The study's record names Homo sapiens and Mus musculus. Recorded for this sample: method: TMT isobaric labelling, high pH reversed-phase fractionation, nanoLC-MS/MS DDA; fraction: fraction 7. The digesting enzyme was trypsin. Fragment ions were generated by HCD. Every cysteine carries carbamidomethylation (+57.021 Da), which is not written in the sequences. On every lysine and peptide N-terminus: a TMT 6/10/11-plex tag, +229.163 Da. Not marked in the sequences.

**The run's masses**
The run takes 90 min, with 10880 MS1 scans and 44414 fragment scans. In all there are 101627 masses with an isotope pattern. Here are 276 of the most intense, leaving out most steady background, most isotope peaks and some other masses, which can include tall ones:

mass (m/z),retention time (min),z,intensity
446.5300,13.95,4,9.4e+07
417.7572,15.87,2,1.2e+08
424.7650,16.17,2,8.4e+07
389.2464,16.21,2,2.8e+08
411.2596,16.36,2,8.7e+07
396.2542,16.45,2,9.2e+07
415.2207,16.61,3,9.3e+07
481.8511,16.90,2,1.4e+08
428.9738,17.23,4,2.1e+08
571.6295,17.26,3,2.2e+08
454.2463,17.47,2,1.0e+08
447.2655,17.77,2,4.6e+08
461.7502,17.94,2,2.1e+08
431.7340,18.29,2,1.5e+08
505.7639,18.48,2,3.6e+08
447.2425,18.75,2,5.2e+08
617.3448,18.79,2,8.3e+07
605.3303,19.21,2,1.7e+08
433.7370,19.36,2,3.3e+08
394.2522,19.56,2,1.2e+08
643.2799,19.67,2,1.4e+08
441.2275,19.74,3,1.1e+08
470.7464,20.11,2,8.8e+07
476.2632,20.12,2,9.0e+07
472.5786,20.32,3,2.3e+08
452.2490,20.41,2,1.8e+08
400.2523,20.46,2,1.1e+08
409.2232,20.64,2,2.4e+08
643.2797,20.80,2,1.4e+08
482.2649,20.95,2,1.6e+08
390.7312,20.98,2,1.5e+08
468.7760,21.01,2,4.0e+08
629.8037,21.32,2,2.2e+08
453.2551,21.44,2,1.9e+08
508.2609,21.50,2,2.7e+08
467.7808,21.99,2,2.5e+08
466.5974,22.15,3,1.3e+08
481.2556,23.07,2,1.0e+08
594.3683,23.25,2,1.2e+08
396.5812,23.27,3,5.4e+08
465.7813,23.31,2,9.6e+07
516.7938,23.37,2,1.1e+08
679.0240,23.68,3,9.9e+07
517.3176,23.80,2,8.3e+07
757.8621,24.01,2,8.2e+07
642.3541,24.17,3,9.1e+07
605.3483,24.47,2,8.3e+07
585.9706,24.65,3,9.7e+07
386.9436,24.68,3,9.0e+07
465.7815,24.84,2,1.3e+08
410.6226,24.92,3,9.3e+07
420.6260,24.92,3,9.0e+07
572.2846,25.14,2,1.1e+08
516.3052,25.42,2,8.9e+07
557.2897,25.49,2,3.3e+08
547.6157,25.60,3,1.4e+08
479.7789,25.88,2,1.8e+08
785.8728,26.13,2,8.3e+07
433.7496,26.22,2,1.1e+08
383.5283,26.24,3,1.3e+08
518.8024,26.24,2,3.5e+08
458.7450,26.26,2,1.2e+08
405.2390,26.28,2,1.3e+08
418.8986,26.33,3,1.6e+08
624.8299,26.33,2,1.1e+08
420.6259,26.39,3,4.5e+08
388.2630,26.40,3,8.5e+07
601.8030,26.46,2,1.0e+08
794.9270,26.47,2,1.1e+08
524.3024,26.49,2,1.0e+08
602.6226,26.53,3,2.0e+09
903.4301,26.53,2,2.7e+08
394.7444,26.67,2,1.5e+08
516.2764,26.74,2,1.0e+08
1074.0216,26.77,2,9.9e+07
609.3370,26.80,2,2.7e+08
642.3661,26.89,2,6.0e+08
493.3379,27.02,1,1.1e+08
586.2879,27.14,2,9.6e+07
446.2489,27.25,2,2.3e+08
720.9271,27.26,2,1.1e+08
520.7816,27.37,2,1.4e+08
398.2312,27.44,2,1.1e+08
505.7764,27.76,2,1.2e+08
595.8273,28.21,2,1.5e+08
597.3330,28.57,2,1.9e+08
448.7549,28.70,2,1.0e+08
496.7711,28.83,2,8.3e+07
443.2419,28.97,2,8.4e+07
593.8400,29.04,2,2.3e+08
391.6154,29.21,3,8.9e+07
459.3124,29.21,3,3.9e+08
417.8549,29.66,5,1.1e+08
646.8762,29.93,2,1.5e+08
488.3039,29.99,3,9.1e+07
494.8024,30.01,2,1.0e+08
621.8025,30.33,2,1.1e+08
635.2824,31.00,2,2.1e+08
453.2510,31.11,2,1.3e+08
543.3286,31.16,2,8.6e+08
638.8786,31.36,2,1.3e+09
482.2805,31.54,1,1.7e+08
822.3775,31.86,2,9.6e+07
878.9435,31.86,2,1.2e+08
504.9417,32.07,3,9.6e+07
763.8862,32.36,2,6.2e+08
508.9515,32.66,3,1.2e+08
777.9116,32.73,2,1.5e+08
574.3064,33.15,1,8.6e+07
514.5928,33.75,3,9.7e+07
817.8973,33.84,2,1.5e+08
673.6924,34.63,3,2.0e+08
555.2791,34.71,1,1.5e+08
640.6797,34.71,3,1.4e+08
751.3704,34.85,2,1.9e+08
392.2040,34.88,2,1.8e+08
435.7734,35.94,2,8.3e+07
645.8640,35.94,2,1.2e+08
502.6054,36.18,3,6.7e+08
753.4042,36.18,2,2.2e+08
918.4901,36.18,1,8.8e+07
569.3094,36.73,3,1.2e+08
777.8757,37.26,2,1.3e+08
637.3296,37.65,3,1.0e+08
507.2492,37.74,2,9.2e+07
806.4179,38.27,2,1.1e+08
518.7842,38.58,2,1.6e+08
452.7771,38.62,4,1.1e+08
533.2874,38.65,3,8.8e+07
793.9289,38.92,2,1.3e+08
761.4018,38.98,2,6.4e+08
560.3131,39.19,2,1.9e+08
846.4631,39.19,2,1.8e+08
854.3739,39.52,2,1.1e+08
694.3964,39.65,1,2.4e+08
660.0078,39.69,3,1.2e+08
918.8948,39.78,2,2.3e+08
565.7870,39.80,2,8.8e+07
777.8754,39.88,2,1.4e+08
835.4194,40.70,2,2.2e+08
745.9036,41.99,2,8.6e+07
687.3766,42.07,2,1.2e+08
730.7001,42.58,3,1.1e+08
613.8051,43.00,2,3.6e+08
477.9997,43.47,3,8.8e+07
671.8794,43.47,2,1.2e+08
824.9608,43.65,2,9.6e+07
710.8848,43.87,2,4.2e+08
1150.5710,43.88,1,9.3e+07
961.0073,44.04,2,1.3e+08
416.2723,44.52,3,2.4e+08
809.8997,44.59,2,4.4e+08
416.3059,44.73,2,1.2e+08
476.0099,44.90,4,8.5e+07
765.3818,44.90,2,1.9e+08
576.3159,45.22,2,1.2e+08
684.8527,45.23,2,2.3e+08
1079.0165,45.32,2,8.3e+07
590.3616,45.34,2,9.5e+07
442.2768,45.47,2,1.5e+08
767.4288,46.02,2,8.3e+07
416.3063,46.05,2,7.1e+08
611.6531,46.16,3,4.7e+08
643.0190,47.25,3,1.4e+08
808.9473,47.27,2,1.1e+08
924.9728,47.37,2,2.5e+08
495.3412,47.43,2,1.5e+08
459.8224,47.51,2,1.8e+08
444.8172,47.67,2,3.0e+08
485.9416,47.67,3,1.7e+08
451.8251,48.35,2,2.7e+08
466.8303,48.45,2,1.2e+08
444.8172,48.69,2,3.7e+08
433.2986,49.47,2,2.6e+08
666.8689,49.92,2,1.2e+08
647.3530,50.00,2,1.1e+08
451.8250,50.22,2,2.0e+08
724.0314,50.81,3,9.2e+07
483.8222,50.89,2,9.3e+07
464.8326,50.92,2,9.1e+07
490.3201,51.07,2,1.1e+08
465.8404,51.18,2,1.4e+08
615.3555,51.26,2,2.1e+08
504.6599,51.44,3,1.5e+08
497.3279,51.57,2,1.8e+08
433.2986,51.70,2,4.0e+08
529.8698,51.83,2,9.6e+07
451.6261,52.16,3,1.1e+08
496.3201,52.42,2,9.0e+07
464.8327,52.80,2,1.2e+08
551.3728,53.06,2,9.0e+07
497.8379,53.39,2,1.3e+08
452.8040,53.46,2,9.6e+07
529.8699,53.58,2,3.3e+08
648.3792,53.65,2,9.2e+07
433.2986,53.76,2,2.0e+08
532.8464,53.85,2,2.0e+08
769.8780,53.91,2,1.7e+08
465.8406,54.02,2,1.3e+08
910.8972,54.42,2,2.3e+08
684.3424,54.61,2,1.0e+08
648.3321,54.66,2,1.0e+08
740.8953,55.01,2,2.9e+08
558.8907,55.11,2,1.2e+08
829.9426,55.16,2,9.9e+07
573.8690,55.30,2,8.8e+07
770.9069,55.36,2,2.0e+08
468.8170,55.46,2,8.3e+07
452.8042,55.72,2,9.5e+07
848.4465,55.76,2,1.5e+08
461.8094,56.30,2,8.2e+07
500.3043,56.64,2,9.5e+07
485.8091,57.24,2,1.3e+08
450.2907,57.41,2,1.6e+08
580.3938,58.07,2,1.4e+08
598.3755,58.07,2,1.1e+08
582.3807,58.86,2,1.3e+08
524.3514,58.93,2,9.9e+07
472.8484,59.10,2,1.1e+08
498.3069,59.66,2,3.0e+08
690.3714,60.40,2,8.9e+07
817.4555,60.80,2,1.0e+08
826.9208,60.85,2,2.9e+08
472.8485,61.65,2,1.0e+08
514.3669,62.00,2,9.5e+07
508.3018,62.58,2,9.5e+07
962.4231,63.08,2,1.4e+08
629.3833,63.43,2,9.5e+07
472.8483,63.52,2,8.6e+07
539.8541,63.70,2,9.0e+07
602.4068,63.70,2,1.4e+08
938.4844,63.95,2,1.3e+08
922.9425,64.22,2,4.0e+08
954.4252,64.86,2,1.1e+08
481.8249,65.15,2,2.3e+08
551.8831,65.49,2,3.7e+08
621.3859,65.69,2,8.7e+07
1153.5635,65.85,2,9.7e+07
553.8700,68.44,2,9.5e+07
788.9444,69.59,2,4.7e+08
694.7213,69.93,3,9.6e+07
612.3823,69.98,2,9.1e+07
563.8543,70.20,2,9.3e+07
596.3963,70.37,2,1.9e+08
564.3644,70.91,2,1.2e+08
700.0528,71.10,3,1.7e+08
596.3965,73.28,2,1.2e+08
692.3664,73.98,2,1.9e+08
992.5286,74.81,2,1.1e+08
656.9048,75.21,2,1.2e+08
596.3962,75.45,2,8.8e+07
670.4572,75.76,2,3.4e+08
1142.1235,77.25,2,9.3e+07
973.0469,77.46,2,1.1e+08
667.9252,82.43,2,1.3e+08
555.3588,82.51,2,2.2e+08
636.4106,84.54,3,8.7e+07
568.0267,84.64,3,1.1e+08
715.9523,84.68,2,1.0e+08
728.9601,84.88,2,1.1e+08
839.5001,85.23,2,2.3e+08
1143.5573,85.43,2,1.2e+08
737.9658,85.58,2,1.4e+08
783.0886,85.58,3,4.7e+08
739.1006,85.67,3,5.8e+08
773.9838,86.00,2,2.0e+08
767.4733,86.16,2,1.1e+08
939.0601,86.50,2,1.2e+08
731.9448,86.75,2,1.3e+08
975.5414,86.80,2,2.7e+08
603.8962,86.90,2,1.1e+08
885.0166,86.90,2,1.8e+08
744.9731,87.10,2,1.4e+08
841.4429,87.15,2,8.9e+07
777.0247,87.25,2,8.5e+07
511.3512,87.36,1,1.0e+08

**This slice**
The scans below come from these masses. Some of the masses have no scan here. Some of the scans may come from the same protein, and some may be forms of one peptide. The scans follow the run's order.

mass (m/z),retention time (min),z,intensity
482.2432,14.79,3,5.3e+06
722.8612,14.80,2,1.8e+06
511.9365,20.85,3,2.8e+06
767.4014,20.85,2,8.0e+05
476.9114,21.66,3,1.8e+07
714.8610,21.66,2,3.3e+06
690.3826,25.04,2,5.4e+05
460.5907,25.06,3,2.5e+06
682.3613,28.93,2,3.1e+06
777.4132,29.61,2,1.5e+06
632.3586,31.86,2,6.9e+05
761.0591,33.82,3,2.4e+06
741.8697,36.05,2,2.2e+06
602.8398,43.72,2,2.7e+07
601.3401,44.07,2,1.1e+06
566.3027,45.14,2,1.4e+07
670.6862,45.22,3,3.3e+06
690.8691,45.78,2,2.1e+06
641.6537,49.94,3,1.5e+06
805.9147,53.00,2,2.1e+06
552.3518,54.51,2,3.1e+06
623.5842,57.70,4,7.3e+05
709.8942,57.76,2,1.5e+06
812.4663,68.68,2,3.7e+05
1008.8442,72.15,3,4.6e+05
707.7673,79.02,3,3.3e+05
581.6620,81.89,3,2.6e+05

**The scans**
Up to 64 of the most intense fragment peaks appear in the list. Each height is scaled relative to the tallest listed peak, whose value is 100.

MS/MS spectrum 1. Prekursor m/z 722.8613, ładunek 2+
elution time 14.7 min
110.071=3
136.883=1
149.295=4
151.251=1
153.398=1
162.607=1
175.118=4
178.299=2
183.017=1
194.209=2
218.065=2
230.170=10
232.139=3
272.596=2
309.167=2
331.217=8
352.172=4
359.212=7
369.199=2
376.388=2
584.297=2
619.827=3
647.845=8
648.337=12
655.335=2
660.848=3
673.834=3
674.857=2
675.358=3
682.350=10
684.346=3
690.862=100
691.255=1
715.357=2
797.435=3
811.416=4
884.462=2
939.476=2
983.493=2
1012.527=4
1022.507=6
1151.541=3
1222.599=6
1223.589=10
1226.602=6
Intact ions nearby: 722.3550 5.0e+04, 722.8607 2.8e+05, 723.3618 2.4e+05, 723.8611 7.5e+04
Ranking:
  EM(+15.99)QNLSQHGR (0.90)
Source protein: Secretory carrier-associated membrane protein 1 (Scamp1, Q8K021)
Identified fragments: 110.071 Imm-H, 175.118 y(1), 230.170 tag ion, 232.139 y(2), 331.217 a(1), 352.172 y(3)-NH3, 359.212 b(1), 369.199 y(3), 584.297 y(5), 684.346 b(4)-CH4SO, 690.862 precursor-CH4SO(2+), 797.435 b(5)-CH4SO, 811.416 y(7), 884.462 b(6)-CH4SO, 939.476 y(8), 1012.527 b(7)-CH4SO, 1022.507 y(9)-CH4SO

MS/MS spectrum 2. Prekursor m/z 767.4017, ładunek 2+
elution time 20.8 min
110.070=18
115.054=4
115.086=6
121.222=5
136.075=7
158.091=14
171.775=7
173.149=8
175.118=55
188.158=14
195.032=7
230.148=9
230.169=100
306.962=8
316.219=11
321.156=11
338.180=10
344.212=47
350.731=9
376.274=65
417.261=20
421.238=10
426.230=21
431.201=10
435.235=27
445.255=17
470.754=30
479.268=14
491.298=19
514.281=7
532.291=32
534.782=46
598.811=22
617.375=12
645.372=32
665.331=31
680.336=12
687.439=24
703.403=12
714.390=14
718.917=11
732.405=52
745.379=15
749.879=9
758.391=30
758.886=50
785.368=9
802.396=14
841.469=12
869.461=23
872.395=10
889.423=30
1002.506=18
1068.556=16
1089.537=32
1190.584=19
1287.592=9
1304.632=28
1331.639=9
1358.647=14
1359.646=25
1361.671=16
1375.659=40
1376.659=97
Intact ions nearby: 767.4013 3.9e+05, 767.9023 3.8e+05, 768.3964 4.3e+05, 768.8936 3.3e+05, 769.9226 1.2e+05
Ranking:
  NTSLSHAQQYR (0.99)
Source protein: Battenin (Cln3, Q61124)
Identified fragments: 110.070 Imm-H, 136.075 Imm-Y, 158.091 y(1)-NH3, 175.118 y(1), 230.169 tag ion, 316.219 a(1), 321.156 y(2)-NH3, 338.180 y(2), 344.212 b(1), 417.261 a(2), 426.230 b(6)-H2O(2+), 435.235 b(6)(2+), 445.255 b(2), 470.754 b(7)(2+), 514.281 b(3)-H2O, 532.291 b(3), 534.782 b(8)(2+), 598.811 b(9)(2+), 617.375 a(4), 645.372 b(4), 665.331 y(5), 680.336 b(10)(2+), 714.390 b(5)-H2O, 732.405 b(5), 758.391 precursor-H2O(2+), 758.886 precursor-NH3(2+), 785.368 y(6)-NH3, 802.396 y(6), 841.469 a(6), 869.461 b(6), 872.395 y(7)-NH3, 889.423 y(7), 1002.506 y(8), 1068.556 b(8), 1089.537 y(9), 1190.584 y(10)

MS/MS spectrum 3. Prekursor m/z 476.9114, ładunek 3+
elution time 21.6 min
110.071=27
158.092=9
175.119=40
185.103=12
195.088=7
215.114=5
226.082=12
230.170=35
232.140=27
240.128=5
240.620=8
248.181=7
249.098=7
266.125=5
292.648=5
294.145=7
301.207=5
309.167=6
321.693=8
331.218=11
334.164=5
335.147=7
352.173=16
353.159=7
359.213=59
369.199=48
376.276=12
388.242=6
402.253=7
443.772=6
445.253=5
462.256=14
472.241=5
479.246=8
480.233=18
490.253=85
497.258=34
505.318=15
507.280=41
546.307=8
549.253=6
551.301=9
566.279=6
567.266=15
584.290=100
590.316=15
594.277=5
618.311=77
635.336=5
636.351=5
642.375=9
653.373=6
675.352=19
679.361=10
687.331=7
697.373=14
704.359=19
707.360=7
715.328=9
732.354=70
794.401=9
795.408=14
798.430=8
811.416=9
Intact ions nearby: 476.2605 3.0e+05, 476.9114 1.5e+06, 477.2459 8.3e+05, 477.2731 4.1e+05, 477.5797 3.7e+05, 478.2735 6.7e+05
Against scan 1, this peptide measures about 16.00 Da lighter. Shared peaks include that scan's b(1), y(1), y(2), y(3), y(5) and y(7).
Ranking:
  EMQNLSQHGR (0.99)
Source protein: Secretory carrier-associated membrane protein 1 (Scamp1, Q8K021)
Identified fragments: 110.071 Imm-H, 158.092 y(1)-NH3, 175.119 y(1), 185.103 y(3)(2+), 195.088 int HG, 215.114 y(2)-NH3, 230.170 tag ion, 232.140 y(2), 240.620 y(4)-NH3(2+), 266.125 int QH, 292.648 y(5)(2+), 331.218 a(1), 335.147 int SQH-H2O, 352.173 y(3)-NH3, 353.159 int SQH, 359.213 b(1), 369.199 y(3), 462.256 a(2), 472.241 b(2)-H2O, 479.246 y(4)-H2O, 480.233 y(4)-NH3, 490.253 b(2), 497.258 y(4), 566.279 y(5)-H2O, 567.266 y(5)-NH3, 584.290 y(5), 590.316 a(3), 618.311 b(3), 679.361 y(6)-H2O, 697.373 y(6), 704.359 a(4), 715.328 b(4)-NH3, 732.354 b(4), 811.416 y(7)

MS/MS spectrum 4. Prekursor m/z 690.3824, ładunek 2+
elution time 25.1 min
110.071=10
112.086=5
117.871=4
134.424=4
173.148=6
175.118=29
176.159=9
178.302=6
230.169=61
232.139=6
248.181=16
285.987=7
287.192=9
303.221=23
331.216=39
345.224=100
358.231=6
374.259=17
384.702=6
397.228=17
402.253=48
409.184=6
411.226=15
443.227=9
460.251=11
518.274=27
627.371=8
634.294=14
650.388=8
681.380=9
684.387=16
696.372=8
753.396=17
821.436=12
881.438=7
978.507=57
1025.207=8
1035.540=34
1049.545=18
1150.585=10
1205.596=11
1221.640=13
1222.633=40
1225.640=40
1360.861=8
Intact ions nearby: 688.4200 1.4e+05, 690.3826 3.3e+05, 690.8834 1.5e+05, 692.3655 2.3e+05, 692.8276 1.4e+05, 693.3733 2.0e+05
Ranking:
  TAPQGHVDLGR (0.99)
Source protein: Farnesyl pyrophosphate synthase (Fdps, Q920E5)
Identified fragments: 110.071 Imm-H, 112.086 Imm-R-NH3, 175.118 y(1), 230.169 tag ion, 232.139 y(2), 303.221 a(1), 331.216 b(1), 345.224 y(3), 374.259 a(2), 402.253 b(2), 409.184 int GHVD, 411.226 b(6)(2+), 443.227 y(4)-NH3, 460.251 y(4), 518.274 b(8)(2+), 627.371 b(4), 634.294 int PQGHVD, 681.380 precursor-H2O(2+), 684.387 b(5), 696.372 y(6), 753.396 y(7), 821.436 b(6), 978.507 y(9), 1035.540 b(8), 1049.545 y(10)

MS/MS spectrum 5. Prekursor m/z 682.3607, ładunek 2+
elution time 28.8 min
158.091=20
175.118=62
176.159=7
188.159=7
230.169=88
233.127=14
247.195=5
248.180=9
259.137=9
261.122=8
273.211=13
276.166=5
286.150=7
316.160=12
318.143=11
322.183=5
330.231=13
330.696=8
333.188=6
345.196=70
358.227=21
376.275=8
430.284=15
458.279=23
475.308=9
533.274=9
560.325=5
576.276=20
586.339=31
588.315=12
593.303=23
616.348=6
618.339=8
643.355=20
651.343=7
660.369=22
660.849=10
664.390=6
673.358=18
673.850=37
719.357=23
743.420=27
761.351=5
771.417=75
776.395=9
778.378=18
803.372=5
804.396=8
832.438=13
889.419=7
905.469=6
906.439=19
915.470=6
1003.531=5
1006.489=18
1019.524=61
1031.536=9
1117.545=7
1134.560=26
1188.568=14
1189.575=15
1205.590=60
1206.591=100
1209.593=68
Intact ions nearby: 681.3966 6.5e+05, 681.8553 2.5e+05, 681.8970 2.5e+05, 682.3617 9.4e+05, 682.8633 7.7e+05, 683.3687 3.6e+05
Ranking:
  DLQGQPYGTR (0.99)
Source protein: BOS complex subunit NCLN (Ncln, Q8VCM8)
Identified fragments: 158.091 y(1)-NH3, 175.118 y(1), 230.169 tag ion, 233.127 int PY-CO, 259.137 y(2)-NH3, 261.122 int PY, 276.166 y(2), 316.160 y(3)-NH3, 318.143 int PYG, 333.188 y(3), 345.196 b(1), 430.284 a(2), 458.279 b(2), 576.276 y(5)-NH3, 586.339 b(3), 593.303 y(5), 643.355 b(4), 673.358 precursor-H2O(2+), 673.850 precursor-NH3(2+), 743.420 a(5), 761.351 y(7)-NH3, 771.417 b(5), 778.378 y(7), 889.419 y(8)-NH3, 906.439 y(8), 1003.531 a(7), 1019.524 y(9), 1031.536 b(7)

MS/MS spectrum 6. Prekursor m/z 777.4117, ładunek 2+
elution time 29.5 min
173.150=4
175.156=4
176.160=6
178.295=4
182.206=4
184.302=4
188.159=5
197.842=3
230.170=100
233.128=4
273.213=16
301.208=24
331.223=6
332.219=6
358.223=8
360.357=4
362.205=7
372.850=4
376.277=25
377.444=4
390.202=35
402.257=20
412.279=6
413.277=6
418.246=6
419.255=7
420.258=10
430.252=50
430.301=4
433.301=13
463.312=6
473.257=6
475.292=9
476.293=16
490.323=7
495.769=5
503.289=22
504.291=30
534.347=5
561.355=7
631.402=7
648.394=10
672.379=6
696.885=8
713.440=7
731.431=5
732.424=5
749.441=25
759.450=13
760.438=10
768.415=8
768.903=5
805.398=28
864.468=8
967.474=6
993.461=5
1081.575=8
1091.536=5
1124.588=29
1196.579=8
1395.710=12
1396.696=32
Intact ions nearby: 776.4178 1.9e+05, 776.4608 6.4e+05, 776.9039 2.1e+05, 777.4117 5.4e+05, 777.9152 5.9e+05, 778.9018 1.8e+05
Ranking:
  AEPYDTSQGK (0.99)
Source protein: Serine/threonine-protein kinase tousled-like 2 (Tlk2, O55047)
Identified fragments: 230.170 tag ion, 273.213 a(1), 301.208 b(1), 376.277 y(1), 402.257 a(2), 430.252 b(2), 433.301 y(2), 561.355 y(3), 648.394 y(4), 731.431 y(5)-H2O, 732.424 y(5)-NH3, 749.441 y(5), 768.415 precursor-H2O(2+), 768.903 precursor-NH3(2+), 805.398 b(5), 864.468 y(6), 1124.588 y(8)

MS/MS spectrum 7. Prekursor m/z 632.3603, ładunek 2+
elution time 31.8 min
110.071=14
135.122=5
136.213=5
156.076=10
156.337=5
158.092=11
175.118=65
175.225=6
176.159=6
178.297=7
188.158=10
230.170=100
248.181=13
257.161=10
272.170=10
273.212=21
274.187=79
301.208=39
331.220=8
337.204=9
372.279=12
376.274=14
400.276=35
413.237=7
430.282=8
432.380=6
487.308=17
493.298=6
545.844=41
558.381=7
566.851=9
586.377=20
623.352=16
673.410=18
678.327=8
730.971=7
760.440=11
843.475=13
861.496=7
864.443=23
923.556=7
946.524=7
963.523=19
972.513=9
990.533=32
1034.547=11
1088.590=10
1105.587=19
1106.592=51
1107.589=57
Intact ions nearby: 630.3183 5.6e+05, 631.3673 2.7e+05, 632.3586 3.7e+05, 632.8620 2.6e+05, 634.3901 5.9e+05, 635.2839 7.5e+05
Ranking:
  AVSVSSTEVR (0.99)
Source protein: Immunoglobulin superfamily DCC subclass member 3 (Igdcc3, Q8BQC3)
Identified fragments: 158.092 y(1)-NH3, 175.118 y(1), 230.170 tag ion, 257.161 y(2)-NH3, 273.212 a(1), 274.187 y(2), 301.208 b(1), 372.279 a(2), 400.276 b(2), 487.308 b(3), 558.381 a(4), 586.377 b(4), 623.352 precursor-H2O(2+), 673.410 b(5), 760.440 b(6), 843.475 b(7)-H2O, 861.496 b(7), 864.443 y(8), 972.513 b(8)-H2O, 990.533 b(8)

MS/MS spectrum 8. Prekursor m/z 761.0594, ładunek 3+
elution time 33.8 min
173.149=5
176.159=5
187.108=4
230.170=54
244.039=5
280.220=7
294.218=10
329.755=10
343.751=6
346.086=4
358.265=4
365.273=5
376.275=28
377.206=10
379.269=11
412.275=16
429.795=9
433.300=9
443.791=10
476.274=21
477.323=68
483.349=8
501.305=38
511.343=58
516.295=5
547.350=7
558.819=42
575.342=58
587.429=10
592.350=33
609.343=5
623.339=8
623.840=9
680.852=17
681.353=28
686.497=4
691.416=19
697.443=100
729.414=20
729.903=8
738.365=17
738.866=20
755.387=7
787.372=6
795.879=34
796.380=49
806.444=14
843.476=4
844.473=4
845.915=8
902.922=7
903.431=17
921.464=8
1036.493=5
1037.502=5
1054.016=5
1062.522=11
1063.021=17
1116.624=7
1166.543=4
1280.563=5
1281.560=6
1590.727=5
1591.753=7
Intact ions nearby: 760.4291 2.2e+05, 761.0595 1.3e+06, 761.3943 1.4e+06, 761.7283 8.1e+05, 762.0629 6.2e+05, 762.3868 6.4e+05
Ranking:
  KDADVEDEDTEEAK (0.85)
  another sequence or form (0.15)
Source protein: RNA helicase aquarius (AQR, O60306, Homo sapiens)
Identified fragments: 230.170 tag ion, 294.218 b(1)(2+), 358.265 y(1)-H2O, 376.275 y(1), 558.819 b(6)(2+), 587.429 b(1), 680.852 b(8)(2+), 681.353 b(8)(2+) 13C, 738.365 b(9)(2+), 738.866 b(9)(2+) 13C, 755.387 precursor-NH3(3+), 806.444 y(5), 921.464 y(6), 1116.624 b(6)

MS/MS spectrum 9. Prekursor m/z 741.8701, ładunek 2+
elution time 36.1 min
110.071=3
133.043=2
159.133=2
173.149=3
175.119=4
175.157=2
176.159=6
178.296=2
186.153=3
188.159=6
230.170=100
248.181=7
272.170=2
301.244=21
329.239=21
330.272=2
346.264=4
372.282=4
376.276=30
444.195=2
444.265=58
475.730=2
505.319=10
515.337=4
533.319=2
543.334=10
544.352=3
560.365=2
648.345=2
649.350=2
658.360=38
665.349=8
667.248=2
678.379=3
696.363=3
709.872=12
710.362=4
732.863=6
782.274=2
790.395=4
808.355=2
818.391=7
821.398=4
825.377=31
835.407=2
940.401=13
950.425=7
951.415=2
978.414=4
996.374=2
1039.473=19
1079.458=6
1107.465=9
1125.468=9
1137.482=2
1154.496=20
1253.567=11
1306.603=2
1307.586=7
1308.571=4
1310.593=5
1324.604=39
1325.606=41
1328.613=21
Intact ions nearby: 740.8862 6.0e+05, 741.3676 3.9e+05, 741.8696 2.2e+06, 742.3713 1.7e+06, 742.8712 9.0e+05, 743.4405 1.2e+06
Ranking:
  VDVDCCEK (0.99)
Source protein: Lymphocyte antigen 6H (Ly6h, Q9WUC3)
Identified fragments: 133.043 Imm-C(cam), 230.170 tag ion, 301.244 a(1), 329.239 b(1), 376.276 y(1), 444.265 b(2), 505.319 y(2), 515.337 a(3), 543.334 b(3), 658.360 b(4), 665.349 y(3), 732.863 precursor-H2O(2+), 790.395 a(5), 808.355 y(4)-NH3, 818.391 b(5), 825.377 y(4), 940.401 y(5), 950.425 a(6), 978.414 b(6), 1039.473 y(6), 1107.465 b(7), 1137.482 y(7)-NH3, 1154.496 y(7)

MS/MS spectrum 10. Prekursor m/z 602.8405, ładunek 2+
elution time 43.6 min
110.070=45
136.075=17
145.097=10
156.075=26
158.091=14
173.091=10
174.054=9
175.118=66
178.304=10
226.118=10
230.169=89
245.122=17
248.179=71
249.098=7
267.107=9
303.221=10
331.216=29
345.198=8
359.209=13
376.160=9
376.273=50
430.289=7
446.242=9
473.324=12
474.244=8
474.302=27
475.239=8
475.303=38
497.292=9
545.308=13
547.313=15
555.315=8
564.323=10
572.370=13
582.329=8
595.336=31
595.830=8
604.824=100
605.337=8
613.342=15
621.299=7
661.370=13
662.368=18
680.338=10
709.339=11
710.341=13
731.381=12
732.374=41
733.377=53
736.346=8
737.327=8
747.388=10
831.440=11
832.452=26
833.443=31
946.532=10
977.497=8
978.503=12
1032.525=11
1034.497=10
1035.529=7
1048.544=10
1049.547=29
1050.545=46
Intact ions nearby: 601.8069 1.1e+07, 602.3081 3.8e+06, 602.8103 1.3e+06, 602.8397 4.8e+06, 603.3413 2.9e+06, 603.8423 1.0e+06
Ranking:
  TVDADVLSR (0.60)
  another sequence or form (0.40)
Source protein: BOS complex subunit NCLN (Ncln, Q8VCM8), if the peptide is right
Identified fragments: 158.091 y(1)-NH3, 175.118 y(1), 230.169 tag ion, 245.122 y(2)-NH3, 303.221 a(1), 331.216 b(1), 430.289 b(2), 474.302 y(4), 545.308 b(3), 731.381 b(5)

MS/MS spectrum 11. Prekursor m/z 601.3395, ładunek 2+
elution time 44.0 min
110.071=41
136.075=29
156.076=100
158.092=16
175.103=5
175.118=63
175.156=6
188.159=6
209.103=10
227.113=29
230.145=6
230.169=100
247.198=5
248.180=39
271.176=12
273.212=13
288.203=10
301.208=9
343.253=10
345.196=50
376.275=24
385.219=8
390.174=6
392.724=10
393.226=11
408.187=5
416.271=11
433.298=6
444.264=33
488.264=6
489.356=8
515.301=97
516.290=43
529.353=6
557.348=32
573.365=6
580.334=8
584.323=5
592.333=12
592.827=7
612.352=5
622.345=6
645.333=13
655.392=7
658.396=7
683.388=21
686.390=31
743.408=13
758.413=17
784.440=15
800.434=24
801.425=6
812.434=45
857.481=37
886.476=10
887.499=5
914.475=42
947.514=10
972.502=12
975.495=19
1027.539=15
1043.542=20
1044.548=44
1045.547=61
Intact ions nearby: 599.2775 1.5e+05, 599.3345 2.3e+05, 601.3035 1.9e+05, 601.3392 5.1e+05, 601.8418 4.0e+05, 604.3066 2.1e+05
Ranking:
  DVLEGGNLR (0.99)
Source protein: Protein Smaug homolog 2 (SAMD4B, Q5PRF9, Homo sapiens)
Identified fragments: 158.092 y(1)-NH3, 175.118 y(1), 230.169 tag ion, 271.176 y(2)-NH3, 288.203 y(2), 345.196 b(1), 385.219 y(3)-NH3, 416.271 a(2), 444.264 b(2), 516.290 y(5), 529.353 a(3), 557.348 b(3), 592.333 precursor-H2O(2+), 592.827 precursor-NH3(2+), 645.333 y(6), 658.396 a(4), 686.390 b(4), 743.408 b(5), 758.413 y(7), 800.434 b(6), 857.481 y(8), 886.476 a(7), 914.475 b(7)

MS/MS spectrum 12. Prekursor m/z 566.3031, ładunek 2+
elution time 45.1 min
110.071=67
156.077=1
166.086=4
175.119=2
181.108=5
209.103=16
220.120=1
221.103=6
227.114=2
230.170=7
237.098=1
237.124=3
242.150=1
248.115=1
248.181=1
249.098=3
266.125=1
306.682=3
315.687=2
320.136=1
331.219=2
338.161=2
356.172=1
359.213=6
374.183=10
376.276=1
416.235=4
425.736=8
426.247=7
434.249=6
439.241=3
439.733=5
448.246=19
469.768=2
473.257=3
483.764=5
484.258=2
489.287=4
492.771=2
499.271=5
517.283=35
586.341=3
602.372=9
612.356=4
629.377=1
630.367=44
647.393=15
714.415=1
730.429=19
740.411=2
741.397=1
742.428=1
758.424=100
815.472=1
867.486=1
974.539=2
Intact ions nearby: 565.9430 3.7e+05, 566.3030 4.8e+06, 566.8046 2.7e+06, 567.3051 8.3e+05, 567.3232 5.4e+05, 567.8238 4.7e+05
Ranking:
  EGTLQHAF (0.99)
Source protein: BOS complex subunit NCLN (Ncln, Q8VCM8)
Identified fragments: 110.071 Imm-H, 166.086 y(1), 181.108 int HA-CO, 209.103 int HA, 230.170 tag ion, 237.124 y(2), 242.150 int LQ, 266.125 int QH, 331.219 a(1), 356.172 y(3)-H2O, 359.213 b(1), 374.183 y(3), 416.235 b(2), 439.241 b(6)-H2O(2+), 439.733 b(6)-NH3(2+), 448.246 b(6)(2+), 483.764 b(7)(2+), 489.287 a(3), 499.271 b(3)-H2O, 517.283 b(3), 602.372 a(4), 612.356 b(4)-H2O, 630.367 b(4), 730.429 a(5), 740.411 b(5)-H2O, 741.397 b(5)-NH3, 758.424 b(5)

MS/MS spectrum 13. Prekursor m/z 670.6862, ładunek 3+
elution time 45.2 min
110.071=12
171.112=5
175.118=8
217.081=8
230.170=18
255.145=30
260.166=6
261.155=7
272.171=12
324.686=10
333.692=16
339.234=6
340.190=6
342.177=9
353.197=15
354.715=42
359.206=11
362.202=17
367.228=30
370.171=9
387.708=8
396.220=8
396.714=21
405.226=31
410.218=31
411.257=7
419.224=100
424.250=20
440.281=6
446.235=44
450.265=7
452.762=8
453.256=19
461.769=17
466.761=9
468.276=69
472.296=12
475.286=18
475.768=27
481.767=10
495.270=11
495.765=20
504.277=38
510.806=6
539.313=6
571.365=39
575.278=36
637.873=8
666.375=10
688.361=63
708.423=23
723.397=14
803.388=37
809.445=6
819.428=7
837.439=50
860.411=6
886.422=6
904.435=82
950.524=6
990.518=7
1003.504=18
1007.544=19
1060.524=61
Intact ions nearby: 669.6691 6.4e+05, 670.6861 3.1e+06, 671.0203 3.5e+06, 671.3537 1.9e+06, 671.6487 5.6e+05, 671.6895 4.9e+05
Ranking:
  HTPTGNLGVTDLESSPR (0.99)
Source protein: Serine/threonine-protein kinase VRK2 (Vrk2, Q8BN21)
Identified fragments: 110.071 Imm-H, 171.112 int LG, 175.118 y(1), 217.081 int TD, 230.170 tag ion, 255.145 y(2)-NH3, 272.171 y(2), 324.686 b(4)-H2O(2+), 333.692 b(4)(2+), 339.234 a(1), 342.177 y(3)-NH3, 353.197 b(5)-H2O(2+), 359.206 y(3), 362.202 b(5)(2+), 367.228 b(1), 370.171 int PTGN, 410.218 b(6)-H2O(2+), 419.224 b(6)(2+), 440.281 a(2), 446.235 y(4), 450.265 b(2)-H2O, 466.761 b(7)-H2O(2+), 468.276 b(2), 475.768 b(7)(2+), 495.270 b(8)-H2O(2+), 495.765 b(8)-NH3(2+), 504.277 b(8)(2+), 575.278 y(5), 666.375 b(4), 688.361 y(6), 723.397 b(5), 803.388 y(7), 809.445 a(6), 819.428 b(6)-H2O, 837.439 b(6), 886.422 y(8)-H2O, 904.435 y(8), 950.524 b(7), 990.518 b(8)-NH3, 1003.504 y(9), 1007.544 b(8), 1060.524 y(10)

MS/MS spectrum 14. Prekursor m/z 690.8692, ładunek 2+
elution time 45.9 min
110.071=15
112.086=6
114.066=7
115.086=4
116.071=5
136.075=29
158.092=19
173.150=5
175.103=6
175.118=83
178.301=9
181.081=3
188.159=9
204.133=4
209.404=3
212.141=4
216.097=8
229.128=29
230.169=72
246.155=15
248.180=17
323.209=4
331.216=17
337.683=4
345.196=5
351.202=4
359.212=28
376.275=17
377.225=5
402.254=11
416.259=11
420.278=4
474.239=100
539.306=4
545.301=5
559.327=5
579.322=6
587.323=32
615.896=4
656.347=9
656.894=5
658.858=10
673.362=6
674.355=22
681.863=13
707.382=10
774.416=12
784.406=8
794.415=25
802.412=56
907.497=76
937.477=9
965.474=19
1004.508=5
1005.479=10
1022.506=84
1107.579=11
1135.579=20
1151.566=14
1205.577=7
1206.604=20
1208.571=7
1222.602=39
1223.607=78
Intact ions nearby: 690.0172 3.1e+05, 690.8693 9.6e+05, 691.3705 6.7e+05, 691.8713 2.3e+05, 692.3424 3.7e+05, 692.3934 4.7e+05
Ranking:
  EDISQYGIAR (0.99)
Source protein: Centriolar satellite-associated tubulin polyglutamylase complex regulator 1 (Cstpp1, Q8BHR8)
Identified fragments: 112.086 Imm-R-NH3, 136.075 Imm-Y, 158.092 y(1)-NH3, 175.118 y(1), 216.097 int SQ, 229.128 y(2)-NH3, 230.169 tag ion, 246.155 y(2), 331.216 a(1), 359.212 b(1), 416.259 y(4), 474.239 b(2), 559.327 a(3), 579.322 y(5), 587.323 b(3), 656.347 b(4)-H2O, 674.355 b(4), 681.863 precursor-H2O(2+), 707.382 y(6), 774.416 a(5), 784.406 b(5)-H2O, 794.415 y(7), 802.412 b(5), 907.497 y(8), 937.477 a(6), 965.474 b(6), 1005.479 b(7)-NH3, 1022.506 b(7), 1107.579 a(8), 1135.579 b(8)

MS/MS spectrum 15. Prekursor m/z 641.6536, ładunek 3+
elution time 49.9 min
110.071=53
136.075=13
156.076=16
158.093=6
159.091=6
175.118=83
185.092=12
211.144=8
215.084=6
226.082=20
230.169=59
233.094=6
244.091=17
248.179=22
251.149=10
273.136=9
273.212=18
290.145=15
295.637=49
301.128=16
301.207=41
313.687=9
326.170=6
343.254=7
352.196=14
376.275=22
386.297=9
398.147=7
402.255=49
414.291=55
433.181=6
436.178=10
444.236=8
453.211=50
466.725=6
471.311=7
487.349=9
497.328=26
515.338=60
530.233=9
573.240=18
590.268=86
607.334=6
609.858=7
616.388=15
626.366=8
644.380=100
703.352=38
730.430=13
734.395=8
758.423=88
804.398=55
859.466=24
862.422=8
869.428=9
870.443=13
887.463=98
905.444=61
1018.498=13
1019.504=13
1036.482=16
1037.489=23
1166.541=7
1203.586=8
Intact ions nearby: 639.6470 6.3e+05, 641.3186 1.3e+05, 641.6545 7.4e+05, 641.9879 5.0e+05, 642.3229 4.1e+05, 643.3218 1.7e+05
Ranking:
  ALTENEMTTIHYDR (0.99)
Source protein: RNA helicase aquarius (AQR, O60306, Homo sapiens)
Identified fragments: 110.071 Imm-H, 136.075 Imm-Y, 158.093 y(1)-NH3, 175.118 y(1), 215.084 int MT-H2O, 226.082 int EN-H2O, 230.169 tag ion, 233.094 int MT, 244.091 int EN, 251.149 int IH, 273.136 int HY-CO, 273.212 a(1), 290.145 y(2), 295.637 y(4)(2+), 301.128 int HY, 301.207 b(1), 352.196 int TIH, 386.297 a(2), 414.291 b(2), 436.178 y(3)-NH3, 453.211 y(3), 497.328 b(3)-H2O, 515.338 b(3), 573.240 y(4)-NH3, 590.268 y(4), 616.388 a(4), 626.366 b(4)-H2O, 644.380 b(4), 703.352 y(5), 730.430 a(5), 758.423 b(5), 804.398 y(6), 859.466 a(6), 870.443 b(6)-NH3, 887.463 b(6), 905.444 y(7), 1018.498 b(7), 1019.504 b(7) 13C, 1036.482 y(8)

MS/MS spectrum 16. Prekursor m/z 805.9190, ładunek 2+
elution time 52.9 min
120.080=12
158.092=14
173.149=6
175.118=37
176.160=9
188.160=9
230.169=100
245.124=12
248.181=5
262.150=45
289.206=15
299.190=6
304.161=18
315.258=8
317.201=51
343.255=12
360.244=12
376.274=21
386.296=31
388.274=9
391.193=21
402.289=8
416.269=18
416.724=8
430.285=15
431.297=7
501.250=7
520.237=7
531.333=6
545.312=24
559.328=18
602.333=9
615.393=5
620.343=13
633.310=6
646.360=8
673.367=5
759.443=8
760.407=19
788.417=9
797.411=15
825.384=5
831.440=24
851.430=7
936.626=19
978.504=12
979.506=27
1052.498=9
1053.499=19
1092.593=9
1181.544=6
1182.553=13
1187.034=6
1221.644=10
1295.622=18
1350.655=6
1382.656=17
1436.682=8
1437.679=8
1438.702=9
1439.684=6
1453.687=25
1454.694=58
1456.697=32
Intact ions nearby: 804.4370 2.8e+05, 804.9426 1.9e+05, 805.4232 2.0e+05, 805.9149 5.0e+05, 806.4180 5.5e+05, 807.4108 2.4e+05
Ranking:
  SIESNAFIEESR (0.90)
Source protein: Protein Smaug homolog 2 (SAMD4B, Q5PRF9, Homo sapiens)
Identified fragments: 120.080 Imm-F, 158.092 y(1)-NH3, 175.118 y(1), 230.169 tag ion, 245.124 y(2)-NH3, 262.150 y(2), 289.206 a(1), 317.201 b(1), 391.193 y(3), 402.289 a(2), 430.285 b(2), 520.237 y(4), 531.333 a(3), 559.328 b(3), 646.360 b(4), 760.407 b(5), 831.440 b(6), 851.430 y(7), 978.504 b(7), 1052.498 y(9), 1181.544 y(10)

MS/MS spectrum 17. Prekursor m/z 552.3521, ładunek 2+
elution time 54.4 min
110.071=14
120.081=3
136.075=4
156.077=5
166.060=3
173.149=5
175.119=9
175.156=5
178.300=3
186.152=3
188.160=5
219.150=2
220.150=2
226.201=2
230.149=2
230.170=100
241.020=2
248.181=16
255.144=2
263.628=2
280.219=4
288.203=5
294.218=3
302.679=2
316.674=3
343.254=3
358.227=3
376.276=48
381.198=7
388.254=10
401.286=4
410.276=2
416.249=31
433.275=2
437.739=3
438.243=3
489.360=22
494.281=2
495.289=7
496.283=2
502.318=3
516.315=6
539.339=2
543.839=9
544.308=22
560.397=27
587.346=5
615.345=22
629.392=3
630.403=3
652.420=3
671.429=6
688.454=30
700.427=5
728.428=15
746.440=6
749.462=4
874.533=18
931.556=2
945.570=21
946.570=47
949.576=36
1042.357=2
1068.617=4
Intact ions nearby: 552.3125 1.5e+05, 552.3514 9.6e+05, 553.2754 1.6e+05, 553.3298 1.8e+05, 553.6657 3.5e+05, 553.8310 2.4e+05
Ranking: no reliable match

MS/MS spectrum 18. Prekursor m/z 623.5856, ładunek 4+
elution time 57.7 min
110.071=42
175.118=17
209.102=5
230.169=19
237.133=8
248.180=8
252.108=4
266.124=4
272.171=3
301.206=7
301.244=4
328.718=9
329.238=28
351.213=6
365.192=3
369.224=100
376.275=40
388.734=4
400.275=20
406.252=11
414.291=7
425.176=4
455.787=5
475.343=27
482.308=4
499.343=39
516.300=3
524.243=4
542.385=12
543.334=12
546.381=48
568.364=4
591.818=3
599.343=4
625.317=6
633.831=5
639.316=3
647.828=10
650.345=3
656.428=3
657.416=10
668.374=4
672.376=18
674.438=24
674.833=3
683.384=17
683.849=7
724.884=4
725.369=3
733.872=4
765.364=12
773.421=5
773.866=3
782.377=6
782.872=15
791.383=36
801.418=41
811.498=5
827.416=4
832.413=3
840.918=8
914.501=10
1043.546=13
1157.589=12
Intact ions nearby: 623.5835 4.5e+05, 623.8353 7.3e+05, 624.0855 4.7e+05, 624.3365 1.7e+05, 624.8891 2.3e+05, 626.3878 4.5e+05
Ranking:
  ALEEEIENHATDVHQAVK (0.99)
Source protein: Microtubule-actin cross-linking factor 1, isoforms 6/7 (Macf1, Q69ZZ9)
Identified fragments: 110.071 Imm-H, 209.102 int HA, 230.169 tag ion, 237.133 int VH, 252.108 int NH, 266.124 int HQ, 301.206 b(1), 365.192 int VHQ, 376.275 y(1), 406.252 y(5)(2+), 414.291 b(2), 425.176 int HATD, 455.787 y(6)(2+), 475.343 y(2), 543.334 b(3), 546.381 y(3), 599.343 y(9)(2+), 639.316 b(9)-NH3(2+), 647.828 b(9)(2+), 656.428 y(4)-H2O, 657.416 y(4)-NH3, 672.376 b(4), 674.438 y(4), 674.833 b(10)-NH3(2+), 733.872 b(11)(2+), 773.421 a(5), 782.377 b(12)-H2O(2+), 782.872 b(12)-NH3(2+), 791.383 b(12)(2+), 801.418 b(5), 811.498 y(5), 840.918 b(13)(2+), 914.501 b(6), 1043.546 b(7), 1157.589 b(8)

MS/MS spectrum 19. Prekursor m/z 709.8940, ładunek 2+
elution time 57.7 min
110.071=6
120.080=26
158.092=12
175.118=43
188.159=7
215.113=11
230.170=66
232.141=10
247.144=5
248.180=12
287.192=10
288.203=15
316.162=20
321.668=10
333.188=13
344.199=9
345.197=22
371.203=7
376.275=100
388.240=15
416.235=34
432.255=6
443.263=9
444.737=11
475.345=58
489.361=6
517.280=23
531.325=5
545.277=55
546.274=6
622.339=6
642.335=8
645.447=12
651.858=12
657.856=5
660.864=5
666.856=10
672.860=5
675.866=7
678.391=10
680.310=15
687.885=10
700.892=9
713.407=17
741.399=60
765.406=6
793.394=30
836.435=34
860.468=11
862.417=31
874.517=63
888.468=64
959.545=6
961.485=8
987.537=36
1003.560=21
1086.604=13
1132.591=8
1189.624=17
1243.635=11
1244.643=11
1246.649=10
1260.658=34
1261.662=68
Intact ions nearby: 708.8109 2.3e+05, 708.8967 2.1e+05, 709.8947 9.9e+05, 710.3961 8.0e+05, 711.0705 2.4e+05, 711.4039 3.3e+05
Ranking:
  GEEPVFVVTGR (0.99)
Source protein: RNA-binding protein MEX3B (Mex3b, Q69Z36)
Identified fragments: 120.080 Imm-F, 158.092 y(1)-NH3, 175.118 y(1), 215.113 y(2)-NH3, 230.170 tag ion, 232.141 y(2), 247.144 int VF, 287.192 b(1), 316.162 y(3)-NH3, 333.188 y(3), 344.199 int PVF, 388.240 a(2), 416.235 b(2), 432.255 y(4), 443.263 int PVFV, 517.280 a(3), 531.325 y(5), 545.277 b(3), 642.335 b(4), 678.391 y(6), 700.892 precursor-H2O(2+), 713.407 a(5), 741.399 b(5), 860.468 a(6), 874.517 y(8), 888.468 b(6), 959.545 a(7), 987.537 b(7), 1003.560 y(9), 1086.604 b(8), 1132.591 y(10)

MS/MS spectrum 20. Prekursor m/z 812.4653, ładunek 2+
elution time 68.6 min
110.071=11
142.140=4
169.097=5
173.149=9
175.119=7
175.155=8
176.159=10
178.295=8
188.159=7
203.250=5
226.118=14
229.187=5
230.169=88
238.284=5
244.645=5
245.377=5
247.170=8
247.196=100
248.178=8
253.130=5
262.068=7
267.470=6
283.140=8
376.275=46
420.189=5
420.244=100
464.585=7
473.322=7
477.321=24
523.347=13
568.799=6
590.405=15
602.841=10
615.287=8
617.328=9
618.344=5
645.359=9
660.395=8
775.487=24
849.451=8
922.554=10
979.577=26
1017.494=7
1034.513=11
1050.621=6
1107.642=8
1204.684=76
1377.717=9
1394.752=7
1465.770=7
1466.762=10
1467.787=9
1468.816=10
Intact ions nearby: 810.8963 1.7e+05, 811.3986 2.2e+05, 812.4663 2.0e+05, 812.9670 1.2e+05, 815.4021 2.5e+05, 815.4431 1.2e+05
Ranking:
  W(+3.99)PQGFGQLTK (0.90)
Source protein: Lysosomal acid phosphatase (Acp2, P24638)
Identified fragments: 226.118 int PQ, 230.169 tag ion, 283.140 int PQG, 376.275 y(1), 420.244 b(1), 477.321 y(2), 590.405 y(3), 602.841 y(9)(2+), 615.287 int PQGFGQ, 645.359 b(3), 775.487 y(5), 849.451 b(5), 922.554 y(6), 979.577 y(7), 1017.494 b(7)-NH3, 1034.513 b(7), 1107.642 y(8), 1204.684 y(9)

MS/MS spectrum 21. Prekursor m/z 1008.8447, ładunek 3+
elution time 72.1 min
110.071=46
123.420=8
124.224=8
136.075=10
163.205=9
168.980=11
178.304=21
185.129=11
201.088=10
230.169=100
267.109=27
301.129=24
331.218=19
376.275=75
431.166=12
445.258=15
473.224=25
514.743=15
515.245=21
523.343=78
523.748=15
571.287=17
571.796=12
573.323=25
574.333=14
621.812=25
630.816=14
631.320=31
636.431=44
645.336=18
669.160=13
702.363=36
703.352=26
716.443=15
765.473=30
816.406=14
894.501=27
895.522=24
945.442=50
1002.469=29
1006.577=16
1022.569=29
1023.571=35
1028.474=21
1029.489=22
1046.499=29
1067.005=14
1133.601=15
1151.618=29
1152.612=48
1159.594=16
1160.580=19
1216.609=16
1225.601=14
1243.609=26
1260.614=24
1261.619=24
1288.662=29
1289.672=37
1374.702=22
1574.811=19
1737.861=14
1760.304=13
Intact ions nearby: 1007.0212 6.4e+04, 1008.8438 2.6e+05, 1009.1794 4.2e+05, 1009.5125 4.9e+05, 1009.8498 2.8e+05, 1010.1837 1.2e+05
Ranking:
  TNGAENETLTLAEYHEQEEIFK (0.99)
Source protein: Serine/threonine-protein kinase tousled-like 2 (Tlk2, O55047)
Identified fragments: 110.071 Imm-H, 136.075 Imm-Y, 185.129 int LA, 201.088 int AE, 230.169 tag ion, 267.109 int HE, 301.129 int YH, 331.218 b(1), 376.275 y(1), 445.258 b(2), 523.343 y(2), 573.323 b(4), 636.431 y(3), 702.363 b(5), 765.473 y(4), 816.406 b(6), 894.501 y(5), 945.442 b(7), 1022.569 y(6), 1023.571 y(6) 13C, 1028.474 b(8)-H2O, 1029.489 b(8)-NH3, 1046.499 b(8), 1133.601 y(7)-H2O, 1151.618 y(7), 1159.594 b(9), 1243.609 b(10)-NH3, 1260.614 b(10), 1261.619 b(10) 13C, 1288.662 y(8), 1289.672 y(8) 13C

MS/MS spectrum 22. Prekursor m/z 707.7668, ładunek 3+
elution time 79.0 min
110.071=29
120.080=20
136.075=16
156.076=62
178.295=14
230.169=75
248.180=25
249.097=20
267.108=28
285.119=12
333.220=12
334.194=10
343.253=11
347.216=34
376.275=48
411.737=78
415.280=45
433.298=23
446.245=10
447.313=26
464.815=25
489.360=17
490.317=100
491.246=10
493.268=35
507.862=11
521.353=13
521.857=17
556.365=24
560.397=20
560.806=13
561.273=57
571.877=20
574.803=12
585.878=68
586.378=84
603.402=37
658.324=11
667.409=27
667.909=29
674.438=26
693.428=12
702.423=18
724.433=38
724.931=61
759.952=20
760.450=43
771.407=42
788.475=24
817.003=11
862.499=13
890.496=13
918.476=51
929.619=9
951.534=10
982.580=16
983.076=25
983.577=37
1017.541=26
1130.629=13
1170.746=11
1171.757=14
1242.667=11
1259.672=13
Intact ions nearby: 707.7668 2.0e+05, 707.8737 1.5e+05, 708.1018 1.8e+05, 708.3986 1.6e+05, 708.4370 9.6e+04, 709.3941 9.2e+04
Ranking:
  LKEVLEYNALGGK (0.80)
  LKEVLEYNAIGGK (0.15)
The I/L forms fit the peaks equally well.
Source protein: Farnesyl pyrophosphate synthase (Fdps, Q920E5)
Identified fragments for the first candidate: 136.075 Imm-Y, 230.169 tag ion, 343.253 b(1), 376.275 y(1), 415.280 b(3)(2+), 433.298 y(2), 464.815 b(4)(2+), 490.317 y(3), 521.353 b(5)(2+), 521.857 b(5)(2+) 13C, 585.878 b(6)(2+), 586.378 y(4)-NH3, 603.402 y(4), 667.409 b(7)(2+), 667.909 b(7)(2+) 13C, 674.438 y(5), 724.433 b(8)(2+), 724.931 b(8)(2+) 13C, 759.952 b(9)(2+), 788.475 y(6), 1170.746 b(6), 1171.757 b(6) 13C
Looks chimeric with: VNIHEYYLGNMLAK [z=3] - 447.313 y(2), 556.365 b(3), 560.397 y(3), 693.428 b(4), 862.499 y(6)

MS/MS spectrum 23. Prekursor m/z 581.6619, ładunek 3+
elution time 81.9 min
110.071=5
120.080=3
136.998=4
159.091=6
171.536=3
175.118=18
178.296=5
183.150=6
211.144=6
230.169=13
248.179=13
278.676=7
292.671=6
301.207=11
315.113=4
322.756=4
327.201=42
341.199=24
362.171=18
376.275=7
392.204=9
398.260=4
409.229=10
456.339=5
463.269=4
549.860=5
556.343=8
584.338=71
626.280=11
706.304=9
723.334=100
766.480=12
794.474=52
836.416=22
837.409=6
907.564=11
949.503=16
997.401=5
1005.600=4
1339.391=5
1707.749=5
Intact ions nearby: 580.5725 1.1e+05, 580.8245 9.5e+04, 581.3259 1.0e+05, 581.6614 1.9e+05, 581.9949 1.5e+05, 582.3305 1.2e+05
Ranking:
  APWPLILPGCPHR (0.99)
Source protein: Lysosomal acid phosphatase (Acp2, P24638)
Identified fragments: 110.071 Imm-H, 159.091 Imm-W, 175.118 y(1), 183.150 int PL-CO, 211.144 int PL, 230.169 tag ion, 301.207 b(1), 315.113 int PGC, 362.171 y(6)(2+), 392.204 y(3)-NH3, 398.260 b(2), 409.229 y(3), 556.343 a(3), 584.338 b(3), 626.280 y(5), 706.304 y(6)-NH3, 723.334 y(6), 766.480 a(5), 794.474 b(5), 836.416 y(7), 907.564 b(6), 949.503 y(8)

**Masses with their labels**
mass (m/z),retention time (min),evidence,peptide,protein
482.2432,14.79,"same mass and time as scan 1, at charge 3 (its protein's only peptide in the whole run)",EM(+15.99)QNLSQHGR,Scamp1 (rests on one peptide)
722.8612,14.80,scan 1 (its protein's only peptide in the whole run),EM(+15.99)QNLSQHGR,Scamp1 (rests on one peptide)
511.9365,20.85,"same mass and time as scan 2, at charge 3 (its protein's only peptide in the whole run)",NTSLSHAQQYR,Cln3 (rests on one peptide)
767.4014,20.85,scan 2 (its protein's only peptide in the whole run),NTSLSHAQQYR,Cln3 (rests on one peptide)
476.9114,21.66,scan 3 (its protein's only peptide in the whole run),EMQNLSQHGR,Scamp1 (rests on one peptide)
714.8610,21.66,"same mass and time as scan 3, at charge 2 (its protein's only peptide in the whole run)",EMQNLSQHGR,Scamp1 (rests on one peptide)
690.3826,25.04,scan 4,TAPQGHVDLGR,Fdps
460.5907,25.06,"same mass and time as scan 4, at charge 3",TAPQGHVDLGR,Fdps
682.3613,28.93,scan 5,DLQGQPYGTR,Ncln
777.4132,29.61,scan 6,AEPYDTSQGK,Tlk2
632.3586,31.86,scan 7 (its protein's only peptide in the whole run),AVSVSSTEVR,Igdcc3 (rests on one peptide)
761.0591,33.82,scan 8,KDADVEDEDTEEAK,AQR
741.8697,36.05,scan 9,VDVDCCEK,Ly6h
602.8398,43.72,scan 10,TVDADVLSR (uncertain),"Ncln, if the peptide is right"
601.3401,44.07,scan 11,DVLEGGNLR,SAMD4B
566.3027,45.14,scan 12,EGTLQHAF,Ncln
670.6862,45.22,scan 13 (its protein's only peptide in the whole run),HTPTGNLGVTDLESSPR,Vrk2 (rests on one peptide)
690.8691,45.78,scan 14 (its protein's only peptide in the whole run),EDISQYGIAR,Cstpp1 (rests on one peptide)
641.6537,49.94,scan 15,ALTENEMTTIHYDR,AQR
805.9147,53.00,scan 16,SIESNAFIEESR,SAMD4B
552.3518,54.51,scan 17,not assigned,-
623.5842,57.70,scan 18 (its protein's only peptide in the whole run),ALEEEIENHATDVHQAVK,Macf1 (rests on one peptide)
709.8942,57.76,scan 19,GEEPVFVVTGR,Mex3b
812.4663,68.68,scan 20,W(+3.99)PQGFGQLTK,Acp2
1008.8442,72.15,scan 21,TNGAENETLTLAEYHEQEEIFK,Tlk2
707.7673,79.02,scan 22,LKEVLEYNALGGK (I or L uncertain),Fdps
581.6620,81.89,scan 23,APWPLILPGCPHR,Acp2

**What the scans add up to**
- Scans 4 and 22: 2 peptides of Farnesyl pyrophosphate synthase (Fdps, Q920E5). These scans cover residues 45-57 and 177-187 of its 353 residues.
- Scans 5 and 12: 2 peptides of BOS complex subunit NCLN (Ncln, Q8VCM8). These scans cover residues 55-64 and 330-337 of its 563 residues. Scan 10 may belong here too.
- Scans 6 and 21: 2 peptides of Serine/threonine-protein kinase tousled-like 2 (Tlk2, O55047). These scans cover residues 67-76 and 335-356 of its 718 residues.
- Scans 8 and 15: 2 peptides of RNA helicase aquarius (AQR, O60306, Homo sapiens). These scans cover residues 320-333 and 762-775 of its 1485 residues.
- Scans 11 and 16: 2 peptides of Protein Smaug homolog 2 (SAMD4B, Q5PRF9, Homo sapiens). These scans cover residues 112-123 and 369-377 of its 694 residues.
- Scans 20 and 23: 2 peptides of Lysosomal acid phosphatase (Acp2, P24638). These scans cover residues 61-70 and 336-348 of its 423 residues.